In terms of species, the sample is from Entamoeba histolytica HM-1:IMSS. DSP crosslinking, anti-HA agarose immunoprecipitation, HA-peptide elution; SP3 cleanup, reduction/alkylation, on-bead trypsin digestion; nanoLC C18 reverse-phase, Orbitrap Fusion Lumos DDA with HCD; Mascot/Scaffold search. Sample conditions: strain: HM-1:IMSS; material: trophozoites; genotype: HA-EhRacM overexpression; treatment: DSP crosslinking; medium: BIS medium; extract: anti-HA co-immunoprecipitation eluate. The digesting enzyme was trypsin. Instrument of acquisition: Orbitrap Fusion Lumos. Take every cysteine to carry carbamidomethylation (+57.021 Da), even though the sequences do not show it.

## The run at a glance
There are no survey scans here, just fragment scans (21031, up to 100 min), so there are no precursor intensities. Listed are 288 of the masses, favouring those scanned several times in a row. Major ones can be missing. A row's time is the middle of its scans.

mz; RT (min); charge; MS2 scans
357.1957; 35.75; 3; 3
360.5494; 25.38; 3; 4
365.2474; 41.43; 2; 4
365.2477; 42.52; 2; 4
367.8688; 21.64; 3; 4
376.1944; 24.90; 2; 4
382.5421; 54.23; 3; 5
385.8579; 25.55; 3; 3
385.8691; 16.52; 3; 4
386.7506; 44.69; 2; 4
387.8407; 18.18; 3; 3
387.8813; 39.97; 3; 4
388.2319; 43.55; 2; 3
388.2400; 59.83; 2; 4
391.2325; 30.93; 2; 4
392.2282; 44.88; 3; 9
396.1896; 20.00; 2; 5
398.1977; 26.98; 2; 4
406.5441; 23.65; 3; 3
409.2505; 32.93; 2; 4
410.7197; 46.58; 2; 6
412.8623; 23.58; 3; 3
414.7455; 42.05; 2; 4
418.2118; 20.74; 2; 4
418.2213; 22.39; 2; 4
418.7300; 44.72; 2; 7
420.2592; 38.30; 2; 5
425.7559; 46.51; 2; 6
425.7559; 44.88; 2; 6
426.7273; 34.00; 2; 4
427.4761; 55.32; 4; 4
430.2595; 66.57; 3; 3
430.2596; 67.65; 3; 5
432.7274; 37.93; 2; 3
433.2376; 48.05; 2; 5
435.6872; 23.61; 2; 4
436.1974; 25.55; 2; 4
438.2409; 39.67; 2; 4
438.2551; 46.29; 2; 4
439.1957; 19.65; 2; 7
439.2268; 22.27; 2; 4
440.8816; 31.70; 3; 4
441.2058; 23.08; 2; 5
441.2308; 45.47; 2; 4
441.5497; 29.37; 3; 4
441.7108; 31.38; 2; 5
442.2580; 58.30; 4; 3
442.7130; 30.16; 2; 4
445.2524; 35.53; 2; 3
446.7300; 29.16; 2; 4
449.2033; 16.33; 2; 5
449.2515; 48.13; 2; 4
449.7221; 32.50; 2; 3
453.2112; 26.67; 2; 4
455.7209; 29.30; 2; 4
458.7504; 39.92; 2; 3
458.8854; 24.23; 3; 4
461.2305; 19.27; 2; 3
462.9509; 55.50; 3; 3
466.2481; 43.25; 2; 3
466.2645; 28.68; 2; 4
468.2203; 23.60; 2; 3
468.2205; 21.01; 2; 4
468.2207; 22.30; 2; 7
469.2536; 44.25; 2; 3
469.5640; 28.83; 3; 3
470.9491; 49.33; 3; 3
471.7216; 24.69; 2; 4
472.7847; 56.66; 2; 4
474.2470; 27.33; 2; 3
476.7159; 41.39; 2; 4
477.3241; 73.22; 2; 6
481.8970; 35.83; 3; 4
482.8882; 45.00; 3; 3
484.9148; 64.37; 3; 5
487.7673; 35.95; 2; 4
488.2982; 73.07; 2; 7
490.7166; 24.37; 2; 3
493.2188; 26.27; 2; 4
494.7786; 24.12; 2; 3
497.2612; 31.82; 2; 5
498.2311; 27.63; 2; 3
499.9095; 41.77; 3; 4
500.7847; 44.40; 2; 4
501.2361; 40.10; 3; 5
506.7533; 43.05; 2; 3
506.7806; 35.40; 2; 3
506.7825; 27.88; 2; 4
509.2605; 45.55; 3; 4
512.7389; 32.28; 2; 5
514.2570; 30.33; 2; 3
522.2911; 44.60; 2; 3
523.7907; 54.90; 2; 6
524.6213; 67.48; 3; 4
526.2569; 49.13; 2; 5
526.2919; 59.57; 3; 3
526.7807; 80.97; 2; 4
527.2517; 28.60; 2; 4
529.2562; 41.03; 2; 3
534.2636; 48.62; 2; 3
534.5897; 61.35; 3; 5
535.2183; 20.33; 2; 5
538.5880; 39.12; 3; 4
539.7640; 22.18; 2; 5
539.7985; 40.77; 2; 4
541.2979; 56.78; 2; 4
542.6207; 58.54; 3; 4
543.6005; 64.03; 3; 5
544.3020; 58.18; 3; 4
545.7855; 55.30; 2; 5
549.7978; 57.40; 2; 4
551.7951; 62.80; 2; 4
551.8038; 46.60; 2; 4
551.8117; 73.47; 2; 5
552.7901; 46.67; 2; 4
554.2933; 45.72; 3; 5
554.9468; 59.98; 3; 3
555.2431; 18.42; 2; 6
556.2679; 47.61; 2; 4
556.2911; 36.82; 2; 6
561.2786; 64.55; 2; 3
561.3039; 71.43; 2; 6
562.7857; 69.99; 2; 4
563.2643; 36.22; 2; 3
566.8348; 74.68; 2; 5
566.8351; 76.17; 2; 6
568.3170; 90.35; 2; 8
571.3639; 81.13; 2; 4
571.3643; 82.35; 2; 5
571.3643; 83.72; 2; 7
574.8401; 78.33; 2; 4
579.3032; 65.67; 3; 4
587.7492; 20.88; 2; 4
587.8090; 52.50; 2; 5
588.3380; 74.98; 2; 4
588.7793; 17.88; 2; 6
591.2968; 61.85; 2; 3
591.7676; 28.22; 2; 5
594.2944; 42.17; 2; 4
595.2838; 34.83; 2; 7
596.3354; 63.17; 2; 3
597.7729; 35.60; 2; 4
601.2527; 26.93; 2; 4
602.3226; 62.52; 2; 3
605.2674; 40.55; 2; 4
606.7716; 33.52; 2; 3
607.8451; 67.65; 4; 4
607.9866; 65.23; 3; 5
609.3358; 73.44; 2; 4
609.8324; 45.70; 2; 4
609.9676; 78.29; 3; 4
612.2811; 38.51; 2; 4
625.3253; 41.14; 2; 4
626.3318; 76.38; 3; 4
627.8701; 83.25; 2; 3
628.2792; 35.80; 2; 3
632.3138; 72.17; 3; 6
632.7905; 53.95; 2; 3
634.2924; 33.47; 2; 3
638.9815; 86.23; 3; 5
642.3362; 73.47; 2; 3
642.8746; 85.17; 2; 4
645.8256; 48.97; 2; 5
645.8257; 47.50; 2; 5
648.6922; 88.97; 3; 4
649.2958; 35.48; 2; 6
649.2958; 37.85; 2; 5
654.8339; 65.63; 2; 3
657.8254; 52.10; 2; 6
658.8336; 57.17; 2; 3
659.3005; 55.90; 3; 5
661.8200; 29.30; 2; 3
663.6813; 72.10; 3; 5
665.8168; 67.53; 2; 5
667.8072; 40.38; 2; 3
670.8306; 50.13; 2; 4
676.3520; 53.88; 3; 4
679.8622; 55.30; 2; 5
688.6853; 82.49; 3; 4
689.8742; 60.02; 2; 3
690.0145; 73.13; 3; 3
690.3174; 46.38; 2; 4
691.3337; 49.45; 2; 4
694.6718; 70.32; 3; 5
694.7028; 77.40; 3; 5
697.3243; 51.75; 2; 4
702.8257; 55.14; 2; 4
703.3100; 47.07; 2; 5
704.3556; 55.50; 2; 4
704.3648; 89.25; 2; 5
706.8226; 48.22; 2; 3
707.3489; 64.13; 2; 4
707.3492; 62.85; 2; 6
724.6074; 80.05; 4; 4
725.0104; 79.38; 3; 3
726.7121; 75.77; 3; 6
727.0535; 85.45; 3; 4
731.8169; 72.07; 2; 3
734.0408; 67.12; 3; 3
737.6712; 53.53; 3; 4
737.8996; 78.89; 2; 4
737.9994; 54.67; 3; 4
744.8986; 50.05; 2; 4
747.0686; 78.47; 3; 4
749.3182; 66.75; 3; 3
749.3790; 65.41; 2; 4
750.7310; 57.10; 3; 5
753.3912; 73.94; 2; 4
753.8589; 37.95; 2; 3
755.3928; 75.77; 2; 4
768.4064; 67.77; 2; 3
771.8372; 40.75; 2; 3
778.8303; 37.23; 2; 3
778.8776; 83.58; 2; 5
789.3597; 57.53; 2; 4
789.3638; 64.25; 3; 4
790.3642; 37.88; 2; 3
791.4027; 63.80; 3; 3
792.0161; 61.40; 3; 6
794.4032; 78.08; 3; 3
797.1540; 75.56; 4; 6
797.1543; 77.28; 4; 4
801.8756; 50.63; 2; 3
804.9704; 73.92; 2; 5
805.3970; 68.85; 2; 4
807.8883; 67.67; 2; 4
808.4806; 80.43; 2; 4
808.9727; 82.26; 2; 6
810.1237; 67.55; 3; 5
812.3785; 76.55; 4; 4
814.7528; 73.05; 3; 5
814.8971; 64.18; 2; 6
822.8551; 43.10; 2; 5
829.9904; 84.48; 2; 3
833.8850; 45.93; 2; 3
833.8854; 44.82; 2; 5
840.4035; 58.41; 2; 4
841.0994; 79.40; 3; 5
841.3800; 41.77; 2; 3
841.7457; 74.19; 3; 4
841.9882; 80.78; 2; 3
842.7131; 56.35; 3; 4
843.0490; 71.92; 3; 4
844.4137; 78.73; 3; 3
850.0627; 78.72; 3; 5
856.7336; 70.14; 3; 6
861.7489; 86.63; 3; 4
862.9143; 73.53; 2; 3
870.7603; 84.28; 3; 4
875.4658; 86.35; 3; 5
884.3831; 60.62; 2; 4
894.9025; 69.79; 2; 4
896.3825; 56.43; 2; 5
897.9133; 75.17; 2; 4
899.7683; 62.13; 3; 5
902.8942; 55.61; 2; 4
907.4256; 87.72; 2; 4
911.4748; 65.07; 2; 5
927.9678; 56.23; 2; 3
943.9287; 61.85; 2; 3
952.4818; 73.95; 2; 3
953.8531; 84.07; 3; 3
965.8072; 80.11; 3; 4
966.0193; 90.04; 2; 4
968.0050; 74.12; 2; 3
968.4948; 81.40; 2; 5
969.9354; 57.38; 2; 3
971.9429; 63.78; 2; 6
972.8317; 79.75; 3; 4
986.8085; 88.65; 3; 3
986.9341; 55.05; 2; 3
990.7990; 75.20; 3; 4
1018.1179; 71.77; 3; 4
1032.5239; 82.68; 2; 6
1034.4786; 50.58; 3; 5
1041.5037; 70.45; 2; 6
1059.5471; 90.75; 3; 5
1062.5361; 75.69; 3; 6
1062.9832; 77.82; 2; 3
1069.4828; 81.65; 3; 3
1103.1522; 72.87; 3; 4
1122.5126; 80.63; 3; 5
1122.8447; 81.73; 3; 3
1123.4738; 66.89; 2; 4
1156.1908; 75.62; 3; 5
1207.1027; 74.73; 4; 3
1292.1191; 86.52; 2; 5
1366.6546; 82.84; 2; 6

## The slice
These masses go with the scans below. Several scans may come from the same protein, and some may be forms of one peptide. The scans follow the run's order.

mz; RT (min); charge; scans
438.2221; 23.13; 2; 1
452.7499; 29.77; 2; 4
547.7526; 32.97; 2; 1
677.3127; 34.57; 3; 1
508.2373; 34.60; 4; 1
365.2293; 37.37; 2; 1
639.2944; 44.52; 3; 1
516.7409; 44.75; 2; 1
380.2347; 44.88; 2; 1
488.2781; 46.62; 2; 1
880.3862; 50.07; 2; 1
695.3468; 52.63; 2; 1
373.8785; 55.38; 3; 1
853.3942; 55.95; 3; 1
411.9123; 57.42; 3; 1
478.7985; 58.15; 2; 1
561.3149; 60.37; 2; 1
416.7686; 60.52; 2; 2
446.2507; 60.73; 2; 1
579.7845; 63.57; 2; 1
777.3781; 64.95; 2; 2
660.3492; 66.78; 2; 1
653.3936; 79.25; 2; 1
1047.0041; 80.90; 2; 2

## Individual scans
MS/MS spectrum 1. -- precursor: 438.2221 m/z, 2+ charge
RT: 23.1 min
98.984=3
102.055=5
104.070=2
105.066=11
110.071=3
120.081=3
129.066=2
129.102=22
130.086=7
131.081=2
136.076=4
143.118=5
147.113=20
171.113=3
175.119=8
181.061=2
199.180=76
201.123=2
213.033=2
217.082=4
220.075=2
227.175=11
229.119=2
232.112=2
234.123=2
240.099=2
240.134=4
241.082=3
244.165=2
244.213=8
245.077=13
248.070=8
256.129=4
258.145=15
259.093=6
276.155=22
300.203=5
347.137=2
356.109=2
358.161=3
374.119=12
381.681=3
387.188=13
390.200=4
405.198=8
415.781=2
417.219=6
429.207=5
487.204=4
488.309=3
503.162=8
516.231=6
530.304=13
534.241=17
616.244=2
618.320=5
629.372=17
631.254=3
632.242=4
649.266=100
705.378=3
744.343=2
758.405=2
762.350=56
Call: IIDEEEK
Confidence in the match: almost certain
Fragment assignments:
ion	m/z
Imm-E	102.055
y_1-H2O	129.102
y_1-NH3	130.086
y_1	147.113
a_2	199.180
internal-ID-CO	201.123
internal-DE-CO	217.082
b_2	227.175
internal-ID	229.119
internal-EE-H2O	241.082
internal-DE	245.077
y_2-H2O	258.145
internal-EE	259.093
y_2	276.155
internal-DEE-H2O	356.109
internal-IDE	358.161
internal-DEE	374.119
y_6²⁺	381.681
y_3-H2O	387.188
y_3	405.198
internal-IDEE	487.204
internal-DEEE	503.162
y_4-H2O	516.231
y_4	534.241
y_5-H2O	631.254
y_5-NH3	632.242
y_5	649.266
y_6-H2O	744.343
y_6	762.350
Likely also present: SCVIQNR (2+, m/z 438.72): y_1 175.119, b_2 248.070, b_3 347.137, y_3 417.219, y_4 530.304, y_5 629.372

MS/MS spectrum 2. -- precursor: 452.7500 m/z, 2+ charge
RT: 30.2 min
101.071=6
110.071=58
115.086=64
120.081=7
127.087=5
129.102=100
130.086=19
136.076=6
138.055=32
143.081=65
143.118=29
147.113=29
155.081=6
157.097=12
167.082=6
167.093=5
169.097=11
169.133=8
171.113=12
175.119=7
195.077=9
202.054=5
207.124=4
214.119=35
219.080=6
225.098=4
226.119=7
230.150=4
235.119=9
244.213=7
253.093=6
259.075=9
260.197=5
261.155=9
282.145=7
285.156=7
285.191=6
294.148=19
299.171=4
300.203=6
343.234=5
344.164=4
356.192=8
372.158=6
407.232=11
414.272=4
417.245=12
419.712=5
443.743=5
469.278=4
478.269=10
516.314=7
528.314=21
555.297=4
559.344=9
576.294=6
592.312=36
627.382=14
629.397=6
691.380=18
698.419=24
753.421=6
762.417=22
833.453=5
Call: AAAVNALM[Oxidation]K
Confidence in the match: almost certain
Fragment assignments:
ion	m/z
a_2	115.086
y_1-H2O	129.102
y_1-NH3	130.086
b_2	143.081
y_1	147.113
b_3	214.119
y_2-CH4SO	230.150
internal-AVN	285.156
y_2	294.148
internal-NAL	299.171
y_3-CH4SO	343.234
internal-AAVN	356.192
y_3	407.232
y_4-CH4SO	414.272
parent-H2O²⁺	443.743
y_4	478.269
y_5-CH4SO	528.314
y_5	592.312
y_6-CH4SO	627.382
y_6	691.380
y_7-CH4SO	698.419
y_7	762.417
y_8	833.453

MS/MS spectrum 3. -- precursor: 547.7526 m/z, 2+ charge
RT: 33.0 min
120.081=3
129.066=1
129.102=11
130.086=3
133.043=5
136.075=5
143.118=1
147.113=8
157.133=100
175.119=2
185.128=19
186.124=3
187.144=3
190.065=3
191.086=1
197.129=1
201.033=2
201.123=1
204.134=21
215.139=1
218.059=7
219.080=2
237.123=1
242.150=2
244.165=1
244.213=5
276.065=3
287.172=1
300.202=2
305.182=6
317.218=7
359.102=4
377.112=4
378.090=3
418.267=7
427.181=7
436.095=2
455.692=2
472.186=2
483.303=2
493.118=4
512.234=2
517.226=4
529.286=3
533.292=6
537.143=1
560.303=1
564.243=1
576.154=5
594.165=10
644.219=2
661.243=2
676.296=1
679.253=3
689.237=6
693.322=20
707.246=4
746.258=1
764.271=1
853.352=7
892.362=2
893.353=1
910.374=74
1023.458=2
Call: AIGCCDTIGK
Confidence in the match: almost certain
Fragment assignments:
ion	m/z
y_1-H2O	129.102
y_1-NH3	130.086
Imm-C(cam)	133.043
y_1	147.113
a_2	157.133
b_2	185.128
y_2-H2O	186.124
internal-TI-CO	187.144
internal-GC-CO	190.065
internal-TI-H2O	197.129
y_2	204.134
internal-TI	215.139
internal-GC	218.059
b_3	242.150
internal-CD	276.065
y_3	317.218
internal-CDT-H2O	359.102
internal-CDT	377.112
internal-GCC	378.090
y_4	418.267
y_7²⁺	427.181
internal-CCD	436.095
y_8²⁺	455.692
internal-GCCD	493.118
y_9²⁺	512.234
y_5	533.292
internal-CCDT	537.143
y_6-NH3	676.296
y_6	693.322
y_7	853.352
y_8-H2O	892.362
y_8-NH3	893.353
y_8	910.374
y_9	1023.458

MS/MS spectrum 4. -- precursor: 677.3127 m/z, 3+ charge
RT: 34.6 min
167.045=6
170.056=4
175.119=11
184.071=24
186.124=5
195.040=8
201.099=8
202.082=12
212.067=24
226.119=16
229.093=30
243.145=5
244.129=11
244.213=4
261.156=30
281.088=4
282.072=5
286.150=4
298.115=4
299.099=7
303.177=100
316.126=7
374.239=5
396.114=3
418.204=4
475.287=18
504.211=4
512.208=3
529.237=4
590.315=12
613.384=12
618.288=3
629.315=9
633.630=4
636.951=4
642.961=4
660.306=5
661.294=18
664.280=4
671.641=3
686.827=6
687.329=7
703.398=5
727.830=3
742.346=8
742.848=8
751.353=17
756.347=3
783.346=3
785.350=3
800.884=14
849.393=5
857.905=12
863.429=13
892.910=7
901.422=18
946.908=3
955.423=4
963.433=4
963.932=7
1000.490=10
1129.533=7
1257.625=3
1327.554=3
Call: NNSNVEDKEHCIDTLNK
Confidence in the match: almost certain
Fragment assignments:
ion	m/z
internal-NS-H2O	184.071
a_2	201.099
internal-NS	202.082
b_2-NH3	212.067
b_2	229.093
y_2-H2O	243.145
y_2-NH3	244.129
y_2	261.156
b_3-H2O	298.115
b_3-NH3	299.099
b_3	316.126
y_3	374.239
y_4	475.287
b_5-NH3	512.208
b_5	529.237
y_5	590.315
y_10²⁺	629.315
parent-NH3³⁺	671.641
y_11²⁺	686.827
y_11²⁺ iso1	687.329
y_6	703.398
y_12-H2O²⁺	742.346
y_12-H2O²⁺ iso1	742.848
y_12²⁺	751.353
y_13²⁺	800.884
y_14-NH3²⁺	849.393
y_14²⁺	857.905
y_7	863.429
y_15-NH3²⁺	892.910
y_15²⁺	901.422
y_8	1000.490
y_9	1129.533
y_10	1257.625

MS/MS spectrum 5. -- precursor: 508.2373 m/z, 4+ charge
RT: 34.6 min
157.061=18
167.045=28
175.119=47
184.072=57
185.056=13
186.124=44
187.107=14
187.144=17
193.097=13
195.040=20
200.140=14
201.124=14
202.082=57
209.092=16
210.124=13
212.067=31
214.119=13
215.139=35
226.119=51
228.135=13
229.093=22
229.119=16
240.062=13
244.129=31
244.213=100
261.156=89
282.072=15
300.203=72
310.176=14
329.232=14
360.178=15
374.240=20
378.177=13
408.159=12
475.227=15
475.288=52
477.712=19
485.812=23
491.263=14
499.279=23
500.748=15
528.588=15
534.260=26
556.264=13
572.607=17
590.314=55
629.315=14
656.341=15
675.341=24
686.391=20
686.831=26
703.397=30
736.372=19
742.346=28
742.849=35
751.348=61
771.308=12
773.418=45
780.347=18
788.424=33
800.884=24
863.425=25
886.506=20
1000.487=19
The same neutral mass as scan 4, at another charge and at about the same time. The peaks in common include scan 4's y_5, y_6, y_7, y_8, y_10²⁺, y_11²⁺, y_12²⁺ and y_13²⁺.
Call: NNSNVEDKEHCIDTLNK
Confidence in the match: almost certain
Fragment assignments:
ion	m/z
b_2-NH3	212.067
b_2	229.093
y_2-NH3	244.129
y_2	261.156
y_3	374.240
y_4	475.288
y_8²⁺	500.748
y_13³⁺	534.260
y_9-H2O²⁺	556.264
y_5	590.314
y_10²⁺	629.315
y_11²⁺	686.831
y_6	703.397
y_12-H2O²⁺	742.346
y_12-H2O²⁺ iso1	742.849
y_12²⁺	751.348
y_13²⁺	800.884
y_7	863.425
y_8	1000.487

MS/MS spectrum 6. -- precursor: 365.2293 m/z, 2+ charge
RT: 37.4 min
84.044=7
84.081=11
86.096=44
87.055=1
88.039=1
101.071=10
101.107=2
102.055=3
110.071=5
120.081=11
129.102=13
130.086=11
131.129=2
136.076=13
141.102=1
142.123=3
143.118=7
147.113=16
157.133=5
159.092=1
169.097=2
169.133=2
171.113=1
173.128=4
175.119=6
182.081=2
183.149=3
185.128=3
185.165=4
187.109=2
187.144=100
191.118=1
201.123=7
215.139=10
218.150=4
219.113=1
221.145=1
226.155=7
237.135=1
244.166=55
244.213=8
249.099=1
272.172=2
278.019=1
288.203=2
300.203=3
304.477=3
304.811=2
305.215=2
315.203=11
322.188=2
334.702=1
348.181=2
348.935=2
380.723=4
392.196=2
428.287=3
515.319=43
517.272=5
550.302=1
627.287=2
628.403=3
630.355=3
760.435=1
Call: TISLAPK
Confidence in the match: almost certain
Fragment assignments:
ion	m/z
Imm-K-NH3	84.081
Imm-L/I	86.096
Imm-K	101.107
y_1-H2O	129.102
y_1-NH3	130.086
internal-AP-CO	141.102
y_1	147.113
internal-LA-CO	157.133
internal-AP	169.097
internal-IS-CO	173.128
internal-LA	185.128
a_2	187.144
internal-IS	201.123
b_2	215.139
y_2-H2O	226.155
y_2	244.166
y_3	315.203
y_4	428.287
y_5	515.319
y_6	628.403

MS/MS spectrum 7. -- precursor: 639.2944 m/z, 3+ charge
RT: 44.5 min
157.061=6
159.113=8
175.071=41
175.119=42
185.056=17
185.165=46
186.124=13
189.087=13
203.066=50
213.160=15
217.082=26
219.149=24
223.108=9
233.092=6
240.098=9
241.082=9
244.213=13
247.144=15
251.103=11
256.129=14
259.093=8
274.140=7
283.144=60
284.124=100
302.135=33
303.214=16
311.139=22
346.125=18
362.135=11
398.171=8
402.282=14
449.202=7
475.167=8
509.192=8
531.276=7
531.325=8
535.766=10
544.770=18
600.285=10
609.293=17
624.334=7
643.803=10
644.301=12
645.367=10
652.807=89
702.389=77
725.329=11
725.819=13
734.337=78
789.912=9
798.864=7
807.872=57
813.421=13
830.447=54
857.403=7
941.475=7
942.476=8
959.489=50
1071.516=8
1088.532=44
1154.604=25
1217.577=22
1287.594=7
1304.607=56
Call: DSVFYSEEEQGNEVKR
Confidence in the match: almost certain
Fragment assignments:
ion	m/z
a_2	175.071
y_1	175.119
b_2-H2O	185.056
internal-SE-CO	189.087
b_2	203.066
internal-SE	217.082
internal-VF-CO	219.149
internal-YS-CO	223.108
internal-YS-H2O	233.092
internal-EE-H2O	241.082
internal-VF	247.144
internal-YS	251.103
internal-EE	259.093
a_3	274.140
internal-FY-CO	283.144
b_3-H2O	284.124
b_3	302.135
y_2	303.214
internal-FY	311.139
internal-SEE	346.125
internal-FYS	398.171
y_3	402.282
b_4	449.202
internal-SEEE	475.167
y_4	531.325
y_9-H2O²⁺	535.766
y_9²⁺	544.770
y_10-H2O²⁺	600.285
y_10²⁺	609.293
y_11-H2O²⁺	643.803
y_11-H2O²⁺ iso1	644.301
y_5	645.367
y_11²⁺	652.807
y_6	702.389
y_12-H2O²⁺	725.329
y_12-NH3²⁺	725.819
y_12²⁺	734.337
y_13-H2O²⁺	798.864
y_13²⁺	807.872
y_7-NH3	813.421
y_7	830.447
y_14²⁺	857.403
y_8-H2O	941.475
y_8-H2O iso1	942.476
y_8	959.489
y_9	1088.532
y_10	1217.577
y_11	1304.607

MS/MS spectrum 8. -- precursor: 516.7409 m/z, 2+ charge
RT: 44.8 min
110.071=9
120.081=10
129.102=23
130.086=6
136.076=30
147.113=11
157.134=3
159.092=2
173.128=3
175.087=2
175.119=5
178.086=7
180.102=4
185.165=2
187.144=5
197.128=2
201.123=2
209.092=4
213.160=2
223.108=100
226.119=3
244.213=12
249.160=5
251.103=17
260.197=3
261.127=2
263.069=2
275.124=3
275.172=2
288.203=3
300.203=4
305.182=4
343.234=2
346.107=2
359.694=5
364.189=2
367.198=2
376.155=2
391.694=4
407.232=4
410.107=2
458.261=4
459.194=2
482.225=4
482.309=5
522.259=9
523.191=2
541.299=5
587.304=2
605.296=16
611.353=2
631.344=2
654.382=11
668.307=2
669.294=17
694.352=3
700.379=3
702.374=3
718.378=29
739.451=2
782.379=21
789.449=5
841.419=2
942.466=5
Call: SYLM[Oxidation]DM[Oxidation]LK
Confidence in the match: almost certain
Fragment assignments:
ion	m/z
y_1-H2O	129.102
y_1-NH3	130.086
Imm-Y	136.076
y_1	147.113
a_2	223.108
b_2	251.103
y_2	260.197
internal-LM[Oxidation]	261.127
internal-M[Oxidation]D	263.069
y_3-CH4SO	343.234
y_6-CH4SO²⁺	359.694
b_3	364.189
internal-LM[Oxidation]D	376.155
y_6²⁺	391.694
y_3	407.232
internal-M[Oxidation]DM[Oxidation]	410.107
y_4-CH4SO	458.261
y_4	522.259
internal-LM[Oxidation]DM[Oxidation]	523.191
y_5-CH4SO	605.296
y_5	669.294
y_6-CH4SO	718.378
y_6	782.379

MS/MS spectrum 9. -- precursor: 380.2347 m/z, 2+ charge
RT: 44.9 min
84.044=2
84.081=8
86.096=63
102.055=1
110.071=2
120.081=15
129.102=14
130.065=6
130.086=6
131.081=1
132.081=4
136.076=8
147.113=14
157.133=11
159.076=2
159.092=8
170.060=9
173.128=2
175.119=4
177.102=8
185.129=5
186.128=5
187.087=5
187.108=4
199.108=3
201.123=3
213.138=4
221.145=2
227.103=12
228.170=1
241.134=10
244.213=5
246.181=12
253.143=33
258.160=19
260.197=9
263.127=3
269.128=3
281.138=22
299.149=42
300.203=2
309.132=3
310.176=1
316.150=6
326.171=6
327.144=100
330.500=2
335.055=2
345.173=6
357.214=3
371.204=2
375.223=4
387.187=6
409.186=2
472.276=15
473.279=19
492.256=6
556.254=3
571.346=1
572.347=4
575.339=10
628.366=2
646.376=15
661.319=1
Call: IASLDIK
Confidence in the match: almost certain
Fragment assignments:
ion	m/z
Imm-K-NH3	84.081
Imm-L/I	86.096
y_1-H2O	129.102
y_1-NH3	130.086
y_1	147.113
a_2	157.133
b_2	185.129
y_2	260.197
internal-SLD	316.150
y_3-H2O	357.214
y_3	375.223
internal-ASLD	387.187
y_5	575.339
y_6-H2O	628.366
y_6	646.376

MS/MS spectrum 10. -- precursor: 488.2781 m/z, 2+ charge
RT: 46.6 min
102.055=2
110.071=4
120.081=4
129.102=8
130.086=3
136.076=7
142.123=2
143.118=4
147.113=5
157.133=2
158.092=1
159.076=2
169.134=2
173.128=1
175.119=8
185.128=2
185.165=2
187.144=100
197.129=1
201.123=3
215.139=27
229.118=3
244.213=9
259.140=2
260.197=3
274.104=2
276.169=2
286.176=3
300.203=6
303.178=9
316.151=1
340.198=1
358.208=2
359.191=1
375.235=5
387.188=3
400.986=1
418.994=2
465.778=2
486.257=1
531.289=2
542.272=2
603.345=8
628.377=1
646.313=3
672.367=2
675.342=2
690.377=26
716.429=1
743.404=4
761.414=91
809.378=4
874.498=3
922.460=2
Call: TLASDIVTR
Confidence in the match: almost certain
Fragment assignments:
ion	m/z
internal-LA-CO	157.133
y_1-NH3	158.092
internal-AS	159.076
internal-VT-CO	173.128
y_1	175.119
internal-LA	185.128
a_2	187.144
b_2-H2O	197.129
internal-VT	201.123
b_2	215.139
internal-DI	229.118
y_2-NH3	259.140
internal-ASD	274.104
y_2	276.169
b_3	286.176
internal-SDI	316.151
y_3-NH3	358.208
y_3	375.235
internal-LASD	387.188
y_5	603.345
y_6-H2O	672.367
y_6	690.377
y_7-H2O	743.404
y_7	761.414
y_8	874.498
Likely also present: KFEHLYDEINR (3+, m/z 488.58): y_4 531.289, b_4 542.272, y_5 646.313, y_6 809.378, y_7 922.460

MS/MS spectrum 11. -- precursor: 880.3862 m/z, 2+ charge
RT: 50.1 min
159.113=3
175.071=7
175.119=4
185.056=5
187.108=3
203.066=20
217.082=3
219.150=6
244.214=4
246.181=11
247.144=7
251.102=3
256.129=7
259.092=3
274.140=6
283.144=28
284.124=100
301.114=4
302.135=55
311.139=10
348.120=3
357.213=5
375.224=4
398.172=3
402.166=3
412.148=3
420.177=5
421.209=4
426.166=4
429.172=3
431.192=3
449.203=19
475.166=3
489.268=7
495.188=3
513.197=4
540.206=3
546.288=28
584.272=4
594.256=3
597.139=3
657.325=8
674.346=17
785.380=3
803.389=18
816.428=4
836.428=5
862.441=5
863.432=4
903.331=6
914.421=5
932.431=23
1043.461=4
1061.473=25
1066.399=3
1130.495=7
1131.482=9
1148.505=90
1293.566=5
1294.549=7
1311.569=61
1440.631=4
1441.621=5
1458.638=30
Against scan 7, the neutral mass is about 156.10 Da lighter. The peaks in common include that scan's b_2, b_3 and b_4. Moved by the same mass: scan 7's y_3 to 246.181 (y_2 here), y_4 to 375.224 (y_3 here), y_5 to 489.268 (y_4 here), y_6 to 546.288 (y_5 here), y_7 to 674.346 (y_6 here).
Call: DSVFYSEEEQGNEVK
Confidence in the match: almost certain
Fragment assignments:
ion	m/z
internal-SV-CO	159.113
a_2	175.071
b_2-H2O	185.056
internal-SV	187.108
b_2	203.066
internal-SE	217.082
internal-VF-CO	219.150
y_2	246.181
internal-VF	247.144
internal-YS	251.102
internal-EE	259.092
a_3	274.140
internal-FY-CO	283.144
b_3-H2O	284.124
internal-GNE	301.114
b_3	302.135
internal-FY	311.139
y_3-H2O	357.213
y_3	375.224
internal-FYS	398.172
a_4	421.209
internal-EQGN	429.172
b_4-H2O	431.192
b_4	449.203
internal-SEEE	475.166
y_4	489.268
y_5	546.288
b_5-H2O	594.256
y_6-NH3	657.325
y_6	674.346
y_7-H2O	785.380
y_7	803.389
y_8-H2O	914.421
y_8	932.431
y_9-H2O	1043.461
y_9	1061.473
y_10-H2O	1130.495
y_10-NH3	1131.482
y_10	1148.505
y_11-H2O	1293.566
y_11-NH3	1294.549
y_11	1311.569
y_12-H2O	1440.631
y_12-NH3	1441.621
y_12	1458.638

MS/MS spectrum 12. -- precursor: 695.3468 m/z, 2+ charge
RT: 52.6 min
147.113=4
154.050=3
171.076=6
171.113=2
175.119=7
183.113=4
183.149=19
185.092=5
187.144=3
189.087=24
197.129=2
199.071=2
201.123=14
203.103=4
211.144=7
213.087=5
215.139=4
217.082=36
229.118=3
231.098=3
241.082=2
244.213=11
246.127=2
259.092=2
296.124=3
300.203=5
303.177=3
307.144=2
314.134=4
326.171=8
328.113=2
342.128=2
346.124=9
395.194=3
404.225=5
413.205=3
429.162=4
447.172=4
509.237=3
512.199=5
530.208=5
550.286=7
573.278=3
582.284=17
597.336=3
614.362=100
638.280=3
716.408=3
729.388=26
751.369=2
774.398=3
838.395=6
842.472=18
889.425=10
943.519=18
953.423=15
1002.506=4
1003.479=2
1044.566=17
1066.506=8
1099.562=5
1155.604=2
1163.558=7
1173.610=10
Call: SEETTLDPLTQR
Confidence in the match: almost certain
Fragment assignments:
ion	m/z
y_1	175.119
internal-PL-CO	183.149
internal-DP-CO	185.092
internal-TL-CO	187.144
a_2	189.087
internal-TL-H2O	197.129
b_2-H2O	199.071
internal-TT	203.103
internal-PL	211.144
internal-DP	213.087
internal-TL	215.139
b_2	217.082
internal-ET	231.098
internal-EE-H2O	241.082
internal-EE	259.092
y_2	303.177
b_3-H2O	328.113
b_3	346.124
y_3	404.225
b_4-H2O	429.162
b_4	447.172
b_5-H2O	530.208
y_5-NH3	597.336
y_5	614.362
y_6	729.388
y_7	842.472
y_8	943.519
y_9	1044.566
y_10-H2O	1155.604
y_10	1173.610
Likely also present: EVPLDSLENTM[Oxidation]K (2+, m/z 696.34): y_1 147.113, b_2 229.118, b_3 326.171, y_3 395.194, y_4 509.237, y_5 638.280, y_6 751.369, y_7 838.395, y_8 953.423, y_9 1066.506, y_10 1163.558

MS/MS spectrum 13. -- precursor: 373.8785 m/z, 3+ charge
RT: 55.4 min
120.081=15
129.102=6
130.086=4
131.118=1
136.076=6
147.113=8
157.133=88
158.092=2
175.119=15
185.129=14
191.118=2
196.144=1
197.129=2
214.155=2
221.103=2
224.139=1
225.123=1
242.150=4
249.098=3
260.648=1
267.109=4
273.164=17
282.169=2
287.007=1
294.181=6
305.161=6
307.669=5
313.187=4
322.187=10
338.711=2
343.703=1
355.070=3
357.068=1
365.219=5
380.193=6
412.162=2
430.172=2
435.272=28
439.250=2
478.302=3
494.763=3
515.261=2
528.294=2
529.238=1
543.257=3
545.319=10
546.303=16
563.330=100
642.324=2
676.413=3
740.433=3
Call: LEHYVLAFK
Confidence in the match: almost certain
Fragment assignments:
ion	m/z
Imm-F	120.081
y_1-H2O	129.102
y_1-NH3	130.086
Imm-Y	136.076
y_1	147.113
b_2-H2O	225.123
y_2	294.181
y_3	365.219
b_3	380.193
y_7²⁺	439.250
y_4	478.302
y_8-H2O²⁺	494.763
a_4	515.261
b_4	543.257
b_5	642.324
y_6	740.433

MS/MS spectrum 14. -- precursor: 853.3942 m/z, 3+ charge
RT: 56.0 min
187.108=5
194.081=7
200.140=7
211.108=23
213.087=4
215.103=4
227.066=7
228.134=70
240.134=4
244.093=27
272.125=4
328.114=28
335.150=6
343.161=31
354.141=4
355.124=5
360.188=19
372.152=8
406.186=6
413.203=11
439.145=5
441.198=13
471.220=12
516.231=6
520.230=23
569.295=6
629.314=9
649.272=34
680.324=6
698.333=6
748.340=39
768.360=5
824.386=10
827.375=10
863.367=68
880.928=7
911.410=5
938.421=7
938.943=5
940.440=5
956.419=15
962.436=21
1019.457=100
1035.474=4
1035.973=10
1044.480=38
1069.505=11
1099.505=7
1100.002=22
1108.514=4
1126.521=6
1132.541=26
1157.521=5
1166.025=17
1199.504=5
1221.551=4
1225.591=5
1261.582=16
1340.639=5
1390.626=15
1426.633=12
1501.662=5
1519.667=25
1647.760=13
Call: VQDQPDDIKEEEIGVDVENACR
Confidence in the match: almost certain
Fragment assignments:
ion	m/z
internal-VD-CO	187.108
a_2	200.140
b_2-NH3	211.108
internal-PD	213.087
internal-VD	215.103
b_2	228.134
internal-QD	244.093
internal-GVD	272.125
internal-PDD	328.114
y_2	335.150
b_3	343.161
internal-QDQ	372.152
y_3	406.186
internal-PDDI	441.198
b_4	471.220
internal-KEEE	516.231
y_4	520.230
internal-PDDIK	569.295
y_5	649.272
internal-PDDIKE	698.333
y_6	748.340
y_14²⁺	824.386
y_7	863.367
y_15²⁺	880.928
b_8	911.410
y_8	962.436
y_9	1019.457
y_18-H2O²⁺	1035.474
y_18-NH3²⁺	1035.973
y_18²⁺	1044.480
y_19-H2O²⁺	1099.505
y_19-NH3²⁺	1100.002
y_19²⁺	1108.514
y_10	1132.541
y_20²⁺	1166.025
y_21-NH3²⁺	1221.551
y_11	1261.582
y_12	1390.626
b_12	1426.633
y_13-H2O	1501.662
y_13	1519.667
y_14	1647.760

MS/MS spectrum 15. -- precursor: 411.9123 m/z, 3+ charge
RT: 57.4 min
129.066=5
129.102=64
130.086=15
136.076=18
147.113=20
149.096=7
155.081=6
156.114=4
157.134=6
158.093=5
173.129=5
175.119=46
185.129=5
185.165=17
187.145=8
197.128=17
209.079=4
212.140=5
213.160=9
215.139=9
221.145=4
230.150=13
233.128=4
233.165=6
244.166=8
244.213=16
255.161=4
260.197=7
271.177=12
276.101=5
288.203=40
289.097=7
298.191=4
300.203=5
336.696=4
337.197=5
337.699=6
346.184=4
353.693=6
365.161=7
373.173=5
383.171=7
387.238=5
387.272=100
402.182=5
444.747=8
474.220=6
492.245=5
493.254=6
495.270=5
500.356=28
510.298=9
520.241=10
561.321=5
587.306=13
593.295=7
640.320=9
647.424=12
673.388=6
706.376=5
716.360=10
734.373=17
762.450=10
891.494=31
Call: LTKEDFIVIR
Confidence in the match: almost certain
Fragment assignments:
ion	m/z
y_1-NH3	158.093
y_1	175.119
internal-IV-CO	185.165
a_2	187.145
b_2-H2O	197.128
internal-TK-H2O	212.140
internal-IV	213.160
b_2	215.139
internal-TK	230.150
y_2-NH3	271.177
y_2	288.203
internal-KED	373.173
y_3	387.272
internal-TKED	474.220
y_4	500.356
y_8²⁺	510.298
internal-KEDF	520.241
b_5	587.306
y_5	647.424
a_6	706.376
b_6-H2O	716.360
b_6	734.373
y_6	762.450
y_7	891.494

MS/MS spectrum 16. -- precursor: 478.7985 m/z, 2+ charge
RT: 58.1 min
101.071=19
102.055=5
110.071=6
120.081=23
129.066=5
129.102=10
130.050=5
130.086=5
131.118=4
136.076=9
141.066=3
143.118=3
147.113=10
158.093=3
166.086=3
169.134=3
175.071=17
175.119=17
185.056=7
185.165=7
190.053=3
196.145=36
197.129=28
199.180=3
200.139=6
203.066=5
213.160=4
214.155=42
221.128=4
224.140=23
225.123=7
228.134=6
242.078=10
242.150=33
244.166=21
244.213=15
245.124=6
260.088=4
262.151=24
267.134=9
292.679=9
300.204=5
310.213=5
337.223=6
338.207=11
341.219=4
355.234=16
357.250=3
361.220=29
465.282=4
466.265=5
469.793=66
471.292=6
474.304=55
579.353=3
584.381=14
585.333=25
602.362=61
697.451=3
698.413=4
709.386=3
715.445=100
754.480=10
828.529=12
Call: QLLQLVSR
Confidence in the match: almost certain
Fragment assignments:
ion	m/z
a_1	101.071
y_1-NH3	158.093
y_1	175.119
internal-LV-CO	185.165
internal-LV	213.160
a_2	214.155
b_2-H2O	224.140
b_2-NH3	225.123
b_2	242.150
y_2-NH3	245.124
y_2	262.151
y_5-H2O²⁺	292.679
b_3-H2O	337.223
b_3-NH3	338.207
internal-QLV	341.219
b_3	355.234
y_3	361.220
b_4-H2O	465.282
b_4-NH3	466.265
parent-H2O²⁺	469.793
y_4	474.304
b_5-NH3	579.353
y_5-NH3	585.333
y_5	602.362
y_6	715.445
y_7	828.529
Likely also present: DSGLINLPK (2+, m/z 478.77): y_1 147.113, b_2 203.066, y_2 244.166, b_3 260.088, y_3 357.250, y_4 471.292, y_5 584.381, y_7 754.480

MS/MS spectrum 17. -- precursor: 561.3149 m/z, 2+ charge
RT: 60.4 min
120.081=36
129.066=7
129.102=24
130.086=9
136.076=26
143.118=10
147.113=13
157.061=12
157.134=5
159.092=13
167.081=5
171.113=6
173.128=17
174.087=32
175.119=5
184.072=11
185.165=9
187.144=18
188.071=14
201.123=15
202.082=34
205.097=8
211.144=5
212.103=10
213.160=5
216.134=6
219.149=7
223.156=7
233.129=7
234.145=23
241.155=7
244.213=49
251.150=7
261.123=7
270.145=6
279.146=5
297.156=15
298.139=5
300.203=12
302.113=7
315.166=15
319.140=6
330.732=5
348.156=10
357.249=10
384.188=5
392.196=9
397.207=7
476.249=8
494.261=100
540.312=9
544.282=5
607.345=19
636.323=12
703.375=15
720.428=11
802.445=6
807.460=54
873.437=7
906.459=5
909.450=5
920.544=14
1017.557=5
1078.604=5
Call: NSISLLPYSK
Confidence in the match: almost certain
Fragment assignments:
ion	m/z
y_1-H2O	129.102
y_1-NH3	130.086
Imm-Y	136.076
y_1	147.113
internal-SI-CO	173.128
a_2	174.087
b_2-H2O	184.072
internal-SI	201.123
b_2	202.082
internal-LP	211.144
y_2-H2O	216.134
internal-PY-CO	233.129
y_2	234.145
internal-PY	261.123
b_3-H2O	297.156
b_3-NH3	298.139
b_3	315.166
internal-PYS	348.156
b_4-H2O	384.188
y_3	397.207
y_4-H2O	476.249
y_4	494.261
y_5	607.345
y_6	720.428
y_7	807.460
y_8	920.544

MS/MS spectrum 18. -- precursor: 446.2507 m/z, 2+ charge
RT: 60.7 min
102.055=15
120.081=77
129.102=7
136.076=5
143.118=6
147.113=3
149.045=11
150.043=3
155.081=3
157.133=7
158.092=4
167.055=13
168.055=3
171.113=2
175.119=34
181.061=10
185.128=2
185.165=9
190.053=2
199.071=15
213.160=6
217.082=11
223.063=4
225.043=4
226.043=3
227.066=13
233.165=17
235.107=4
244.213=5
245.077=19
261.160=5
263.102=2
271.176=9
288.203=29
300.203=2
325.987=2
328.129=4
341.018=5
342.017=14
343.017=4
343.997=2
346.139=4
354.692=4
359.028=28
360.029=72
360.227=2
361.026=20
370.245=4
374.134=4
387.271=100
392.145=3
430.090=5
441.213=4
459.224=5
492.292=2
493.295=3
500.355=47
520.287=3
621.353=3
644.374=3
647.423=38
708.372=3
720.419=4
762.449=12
Relative to scan 15, the neutral mass is about 342.23 Da lighter. Shared peaks include that scan's y_1, y_2, y_3, y_4, y_5 and y_6. Shifted by that mass: scan 15's b_5 to 245.077 (b_2 here), b_6 to 392.145 (b_3 here).
Call: EDFIVIR
Confidence in the match: almost certain
Fragment assignments:
ion	m/z
a_1	102.055
Imm-F	120.081
y_1-NH3	158.092
y_1	175.119
internal-IV-CO	185.165
internal-IV	213.160
a_2	217.082
b_2-H2O	227.066
internal-FI-CO	233.165
internal-DF-CO	235.107
b_2	245.077
internal-FI	261.160
internal-DF	263.102
y_2-NH3	271.176
y_2	288.203
internal-FIV	360.227
y_3-NH3	370.245
b_3-H2O	374.134
y_3	387.271
b_3	392.145
y_4	500.355
y_5	647.423
y_6	762.449

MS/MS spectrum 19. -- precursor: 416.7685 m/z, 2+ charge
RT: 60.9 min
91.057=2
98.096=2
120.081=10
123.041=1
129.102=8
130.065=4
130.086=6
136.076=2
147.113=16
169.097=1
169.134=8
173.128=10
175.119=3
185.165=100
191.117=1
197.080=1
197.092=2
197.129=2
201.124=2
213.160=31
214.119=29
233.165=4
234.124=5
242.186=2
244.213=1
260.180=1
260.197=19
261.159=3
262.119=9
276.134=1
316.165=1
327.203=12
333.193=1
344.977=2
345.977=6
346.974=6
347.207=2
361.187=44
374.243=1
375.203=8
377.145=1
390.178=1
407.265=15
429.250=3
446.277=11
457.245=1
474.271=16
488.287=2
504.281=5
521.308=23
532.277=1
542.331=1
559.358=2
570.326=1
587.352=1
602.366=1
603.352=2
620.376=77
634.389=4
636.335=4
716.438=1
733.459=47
Call: VLVNFIK
Confidence in the match: almost certain
Fragment assignments:
ion	m/z
Imm-F	120.081
y_1-H2O	129.102
y_1-NH3	130.086
y_1	147.113
a_2	185.165
b_2	213.160
internal-VN	214.119
internal-NF-CO	234.124
y_2-H2O	242.186
y_2	260.197
y_4²⁺	261.159
internal-NF	262.119
internal-LVN	327.203
internal-VNF	361.187
internal-NFI	375.203
y_3	407.265
internal-LVNF	474.271
y_4-NH3	504.281
y_4	521.308
y_5-NH3	603.352
y_5	620.376
y_6-NH3	716.438
y_6	733.459

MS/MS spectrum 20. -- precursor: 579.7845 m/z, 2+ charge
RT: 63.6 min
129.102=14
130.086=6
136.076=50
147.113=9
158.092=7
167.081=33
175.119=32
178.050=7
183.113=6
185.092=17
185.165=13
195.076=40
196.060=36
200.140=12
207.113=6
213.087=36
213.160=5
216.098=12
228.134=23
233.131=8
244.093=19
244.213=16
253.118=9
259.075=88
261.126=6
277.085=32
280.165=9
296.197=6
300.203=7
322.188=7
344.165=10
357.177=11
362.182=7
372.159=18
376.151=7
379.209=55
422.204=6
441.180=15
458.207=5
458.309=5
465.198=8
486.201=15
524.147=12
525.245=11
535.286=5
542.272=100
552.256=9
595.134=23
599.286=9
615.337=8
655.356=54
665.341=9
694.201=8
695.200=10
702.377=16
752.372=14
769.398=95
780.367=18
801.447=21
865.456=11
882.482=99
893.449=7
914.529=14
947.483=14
Call: EM[Oxidation]LNIYGFR
Confidence in the match: almost certain
Fragment assignments:
ion	m/z
Imm-Y	136.076
y_1-NH3	158.092
y_1	175.119
internal-LN-CO	200.140
b_2-CH4SO	213.087
internal-LN	228.134
internal-M[Oxidation]L-CO	233.131
b_2-H2O	259.075
internal-M[Oxidation]L	261.126
b_2	277.085
y_2	322.188
y_3-NH3	362.182
b_3-H2O	372.159
y_3	379.209
b_4-H2O	486.201
y_4-NH3	525.245
y_4	542.272
b_5-H2O	599.286
y_5	655.356
y_6-NH3	752.372
y_6	769.398
y_7-NH3	865.456
y_7	882.482

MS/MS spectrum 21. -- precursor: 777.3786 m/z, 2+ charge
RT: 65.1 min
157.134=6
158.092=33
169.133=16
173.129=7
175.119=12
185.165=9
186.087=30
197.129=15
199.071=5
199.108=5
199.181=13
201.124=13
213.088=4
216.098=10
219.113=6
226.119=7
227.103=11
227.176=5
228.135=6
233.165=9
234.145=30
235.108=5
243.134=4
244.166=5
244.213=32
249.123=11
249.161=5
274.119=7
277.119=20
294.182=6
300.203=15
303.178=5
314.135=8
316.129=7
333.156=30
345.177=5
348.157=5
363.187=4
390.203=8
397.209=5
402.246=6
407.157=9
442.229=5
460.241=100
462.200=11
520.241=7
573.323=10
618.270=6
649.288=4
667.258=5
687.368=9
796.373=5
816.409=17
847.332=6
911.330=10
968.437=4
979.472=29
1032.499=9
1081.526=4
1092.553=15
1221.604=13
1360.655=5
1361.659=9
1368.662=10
Call: NAFELYENIPESK
Confidence in the match: almost certain
Fragment assignments:
ion	m/z
a_2	158.092
b_2	186.087
internal-PE-CO	199.108
internal-AF	219.113
internal-PE	227.103
internal-NI	228.135
y_2	234.145
internal-EL	243.134
internal-FE-CO	249.123
internal-FE	277.119
internal-PES	314.135
b_3-NH3	316.129
b_3	333.156
y_3-H2O	345.177
internal-AFE	348.157
y_3	363.187
internal-FEL	390.203
internal-YEN	407.157
y_4-H2O	442.229
y_4	460.241
b_4	462.200
internal-LYEN	520.241
y_5	573.323
y_6	687.368
y_7	816.409
y_8	979.472
y_9	1092.553
y_10	1221.604
y_11	1368.662

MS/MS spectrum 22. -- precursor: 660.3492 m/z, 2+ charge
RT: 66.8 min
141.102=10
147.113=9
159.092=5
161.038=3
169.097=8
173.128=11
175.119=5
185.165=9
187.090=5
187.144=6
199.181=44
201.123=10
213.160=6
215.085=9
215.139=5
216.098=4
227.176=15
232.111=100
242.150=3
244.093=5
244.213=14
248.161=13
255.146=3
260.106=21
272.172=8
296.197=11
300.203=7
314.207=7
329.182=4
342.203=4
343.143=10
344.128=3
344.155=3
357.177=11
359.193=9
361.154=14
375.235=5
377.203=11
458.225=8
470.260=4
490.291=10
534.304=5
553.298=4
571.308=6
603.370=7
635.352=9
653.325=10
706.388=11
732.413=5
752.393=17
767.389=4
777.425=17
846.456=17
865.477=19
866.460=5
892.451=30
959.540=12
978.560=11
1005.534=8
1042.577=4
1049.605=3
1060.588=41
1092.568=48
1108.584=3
Call: CVTLNELIETK
Confidence in the match: almost certain
Fragment assignments:
ion	m/z
y_1	147.113
a_2	232.111
y_2	248.161
b_2	260.106
internal-TLN	329.182
b_3-H2O	343.143
internal-LNE	357.177
y_3-H2O	359.193
b_3	361.154
y_3	377.203
internal-TLNE	458.225
internal-LNEL	470.260
y_4	490.291
y_5	603.370
y_6	732.413
y_7	846.456
y_8	959.540
y_9-H2O	1042.577
y_9	1060.588
Likely also present: LISIDAATYVPR (2+, m/z 659.87): y_1 175.119, b_2 227.176, y_2 272.172, b_3 314.207, y_4 534.304, y_5 635.352, y_6 706.388, y_7 777.425, y_8 892.451, y_9 1005.534, y_10 1092.568

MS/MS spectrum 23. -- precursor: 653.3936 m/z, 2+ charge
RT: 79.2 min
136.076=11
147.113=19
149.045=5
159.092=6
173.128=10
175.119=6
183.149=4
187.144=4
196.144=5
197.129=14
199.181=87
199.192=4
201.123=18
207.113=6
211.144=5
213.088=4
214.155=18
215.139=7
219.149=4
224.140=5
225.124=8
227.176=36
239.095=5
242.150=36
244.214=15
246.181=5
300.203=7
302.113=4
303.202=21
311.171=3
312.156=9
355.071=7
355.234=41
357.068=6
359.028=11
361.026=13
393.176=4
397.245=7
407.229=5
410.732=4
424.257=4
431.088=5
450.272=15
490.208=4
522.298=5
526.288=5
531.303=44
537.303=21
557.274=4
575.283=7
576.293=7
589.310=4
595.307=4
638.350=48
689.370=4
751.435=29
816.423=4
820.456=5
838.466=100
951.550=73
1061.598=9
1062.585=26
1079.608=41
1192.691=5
Call: LLQLSLTSFGVK
Confidence in the match: almost certain
Fragment assignments:
ion	m/z
y_1	147.113
internal-LS-CO	173.128
internal-LT-CO	187.144
internal-LT-H2O	197.129
a_2	199.181
internal-LS	201.123
internal-LQ-CO	214.155
internal-LT	215.139
b_2	227.176
internal-LQ	242.150
y_2	246.181
y_3	303.202
b_3	355.234
internal-TSFG	393.176
y_8-H2O²⁺	410.732
y_4	450.272
y_10-H2O²⁺	531.303
y_5	537.303
y_6	638.350
y_7	751.435
y_8-H2O	820.456
y_8	838.466
y_9	951.550
y_10-H2O	1061.598
y_10-NH3	1062.585
y_10	1079.608
y_11	1192.691

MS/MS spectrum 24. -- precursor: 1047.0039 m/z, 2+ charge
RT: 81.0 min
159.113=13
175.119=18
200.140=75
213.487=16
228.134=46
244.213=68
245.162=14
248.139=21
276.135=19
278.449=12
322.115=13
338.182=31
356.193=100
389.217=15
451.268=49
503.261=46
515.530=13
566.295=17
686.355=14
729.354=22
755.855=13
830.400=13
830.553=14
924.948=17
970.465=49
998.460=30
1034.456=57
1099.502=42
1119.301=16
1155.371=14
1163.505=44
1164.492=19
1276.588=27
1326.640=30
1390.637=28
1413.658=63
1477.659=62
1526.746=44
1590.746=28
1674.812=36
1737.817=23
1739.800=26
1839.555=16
Call: NIQFLSNLEGM[Oxidation]TYDIYR
Confidence in the match: almost certain
Fragment assignments:
ion	m/z
y_1	175.119
a_2	200.140
b_2	228.134
internal-QF-CO	248.139
internal-QF	276.135
y_2	338.182
b_3	356.193
internal-IQF	389.217
y_3	451.268
b_4	503.261
y_4	566.295
b_6-NH3	686.355
y_5	729.354
y_6	830.400
y_8-CH4SO	970.465
y_8	1034.456
y_9-CH4SO	1099.502
y_9	1163.505
y_10	1276.588
y_11-CH4SO	1326.640
y_11	1390.637
y_12-CH4SO	1413.658
y_12	1477.659
y_13-CH4SO	1526.746
y_13	1590.746
y_14	1737.817

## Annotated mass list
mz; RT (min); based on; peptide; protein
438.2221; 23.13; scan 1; IIDEEEK; Vacuolar protein sorting 35 (A0A8U0WP17)
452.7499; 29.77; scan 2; AAAVNALM[Oxidation]K; Vacuolar protein sorting 35 (A0A8U0WP17)
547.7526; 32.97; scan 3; AIGCCDTIGK; Vacuolar protein sorting 35 (A0A8U0WP17)
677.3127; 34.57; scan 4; NNSNVEDKEHCIDTLNK; Vacuolar protein sorting 35 (A0A8U0WP17)
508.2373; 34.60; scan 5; NNSNVEDKEHCIDTLNK; Vacuolar protein sorting 35 (A0A8U0WP17)
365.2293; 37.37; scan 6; TISLAPK; Vacuolar protein sorting 35 (A0A8U0WP17)
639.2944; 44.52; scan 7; DSVFYSEEEQGNEVKR; Vacuolar protein sorting 35 (A0A8U0WP17)
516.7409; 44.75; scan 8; SYLM[Oxidation]DM[Oxidation]LK; Vacuolar protein sorting 35 (A0A8U0WP17)
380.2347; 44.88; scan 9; IASLDIK; Vacuolar protein sorting 35 (A0A8U0WP17)
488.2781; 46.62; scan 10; TLASDIVTR; Vacuolar protein sorting 35 (A0A8U0WP17)
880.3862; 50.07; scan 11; DSVFYSEEEQGNEVK; Vacuolar protein sorting 35 (A0A8U0WP17)
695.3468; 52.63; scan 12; SEETTLDPLTQR; Vacuolar protein sorting 35 (A0A8U0WP17)
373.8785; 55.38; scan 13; LEHYVLAFK; Vacuolar protein sorting 35 (A0A8U0WP17)
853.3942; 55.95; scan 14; VQDQPDDIKEEEIGVDVENACR; Vacuolar protein sorting 35 (A0A8U0WP17)
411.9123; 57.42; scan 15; LTKEDFIVIR; Vacuolar protein sorting 35 (A0A8U0WP17)
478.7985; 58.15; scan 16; QLLQLVSR; Vacuolar protein sorting 35 (A0A8U0WP17)
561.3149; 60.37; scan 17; NSISLLPYSK; Vacuolar protein sorting 35 (A0A8U0WP17)
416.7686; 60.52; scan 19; VLVNFIK; Vacuolar protein sorting 35 (A0A8U0WP17)
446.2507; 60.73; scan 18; EDFIVIR; Vacuolar protein sorting 35 (A0A8U0WP17)
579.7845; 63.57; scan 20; EM[Oxidation]LNIYGFR; Vacuolar protein sorting 35 (A0A8U0WP17)
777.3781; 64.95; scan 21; NAFELYENIPESK; Vacuolar protein sorting 35 (A0A8U0WP17)
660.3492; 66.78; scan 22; CVTLNELIETK; Vacuolar protein sorting 35 (A0A8U0WP17)
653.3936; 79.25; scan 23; LLQLSLTSFGVK; Vacuolar protein sorting 35 (A0A8U0WP17)
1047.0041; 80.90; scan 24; NIQFLSNLEGM[Oxidation]TYDIYR; Vacuolar protein sorting 35 (A0A8U0WP17)

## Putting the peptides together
- Scans 1, 2, 3, 4, 5, 6, 7, 8, 9, 10, 11, 12, 13, 14, 15, 16, 17, 18, 19, 20, 21, 22, 23 and 24: 23 peptides of Vacuolar protein sorting 35 (EHI_002990, A0A8U0WP17). These scans cover residues 7-22, 46-55, 59-65, 125-133, 153-160, 213-237, 303-321, 399-429, 432-451, 468-489, 557-565, 588-600, 618-627, 650-673 and 681-687 of its 757 residues.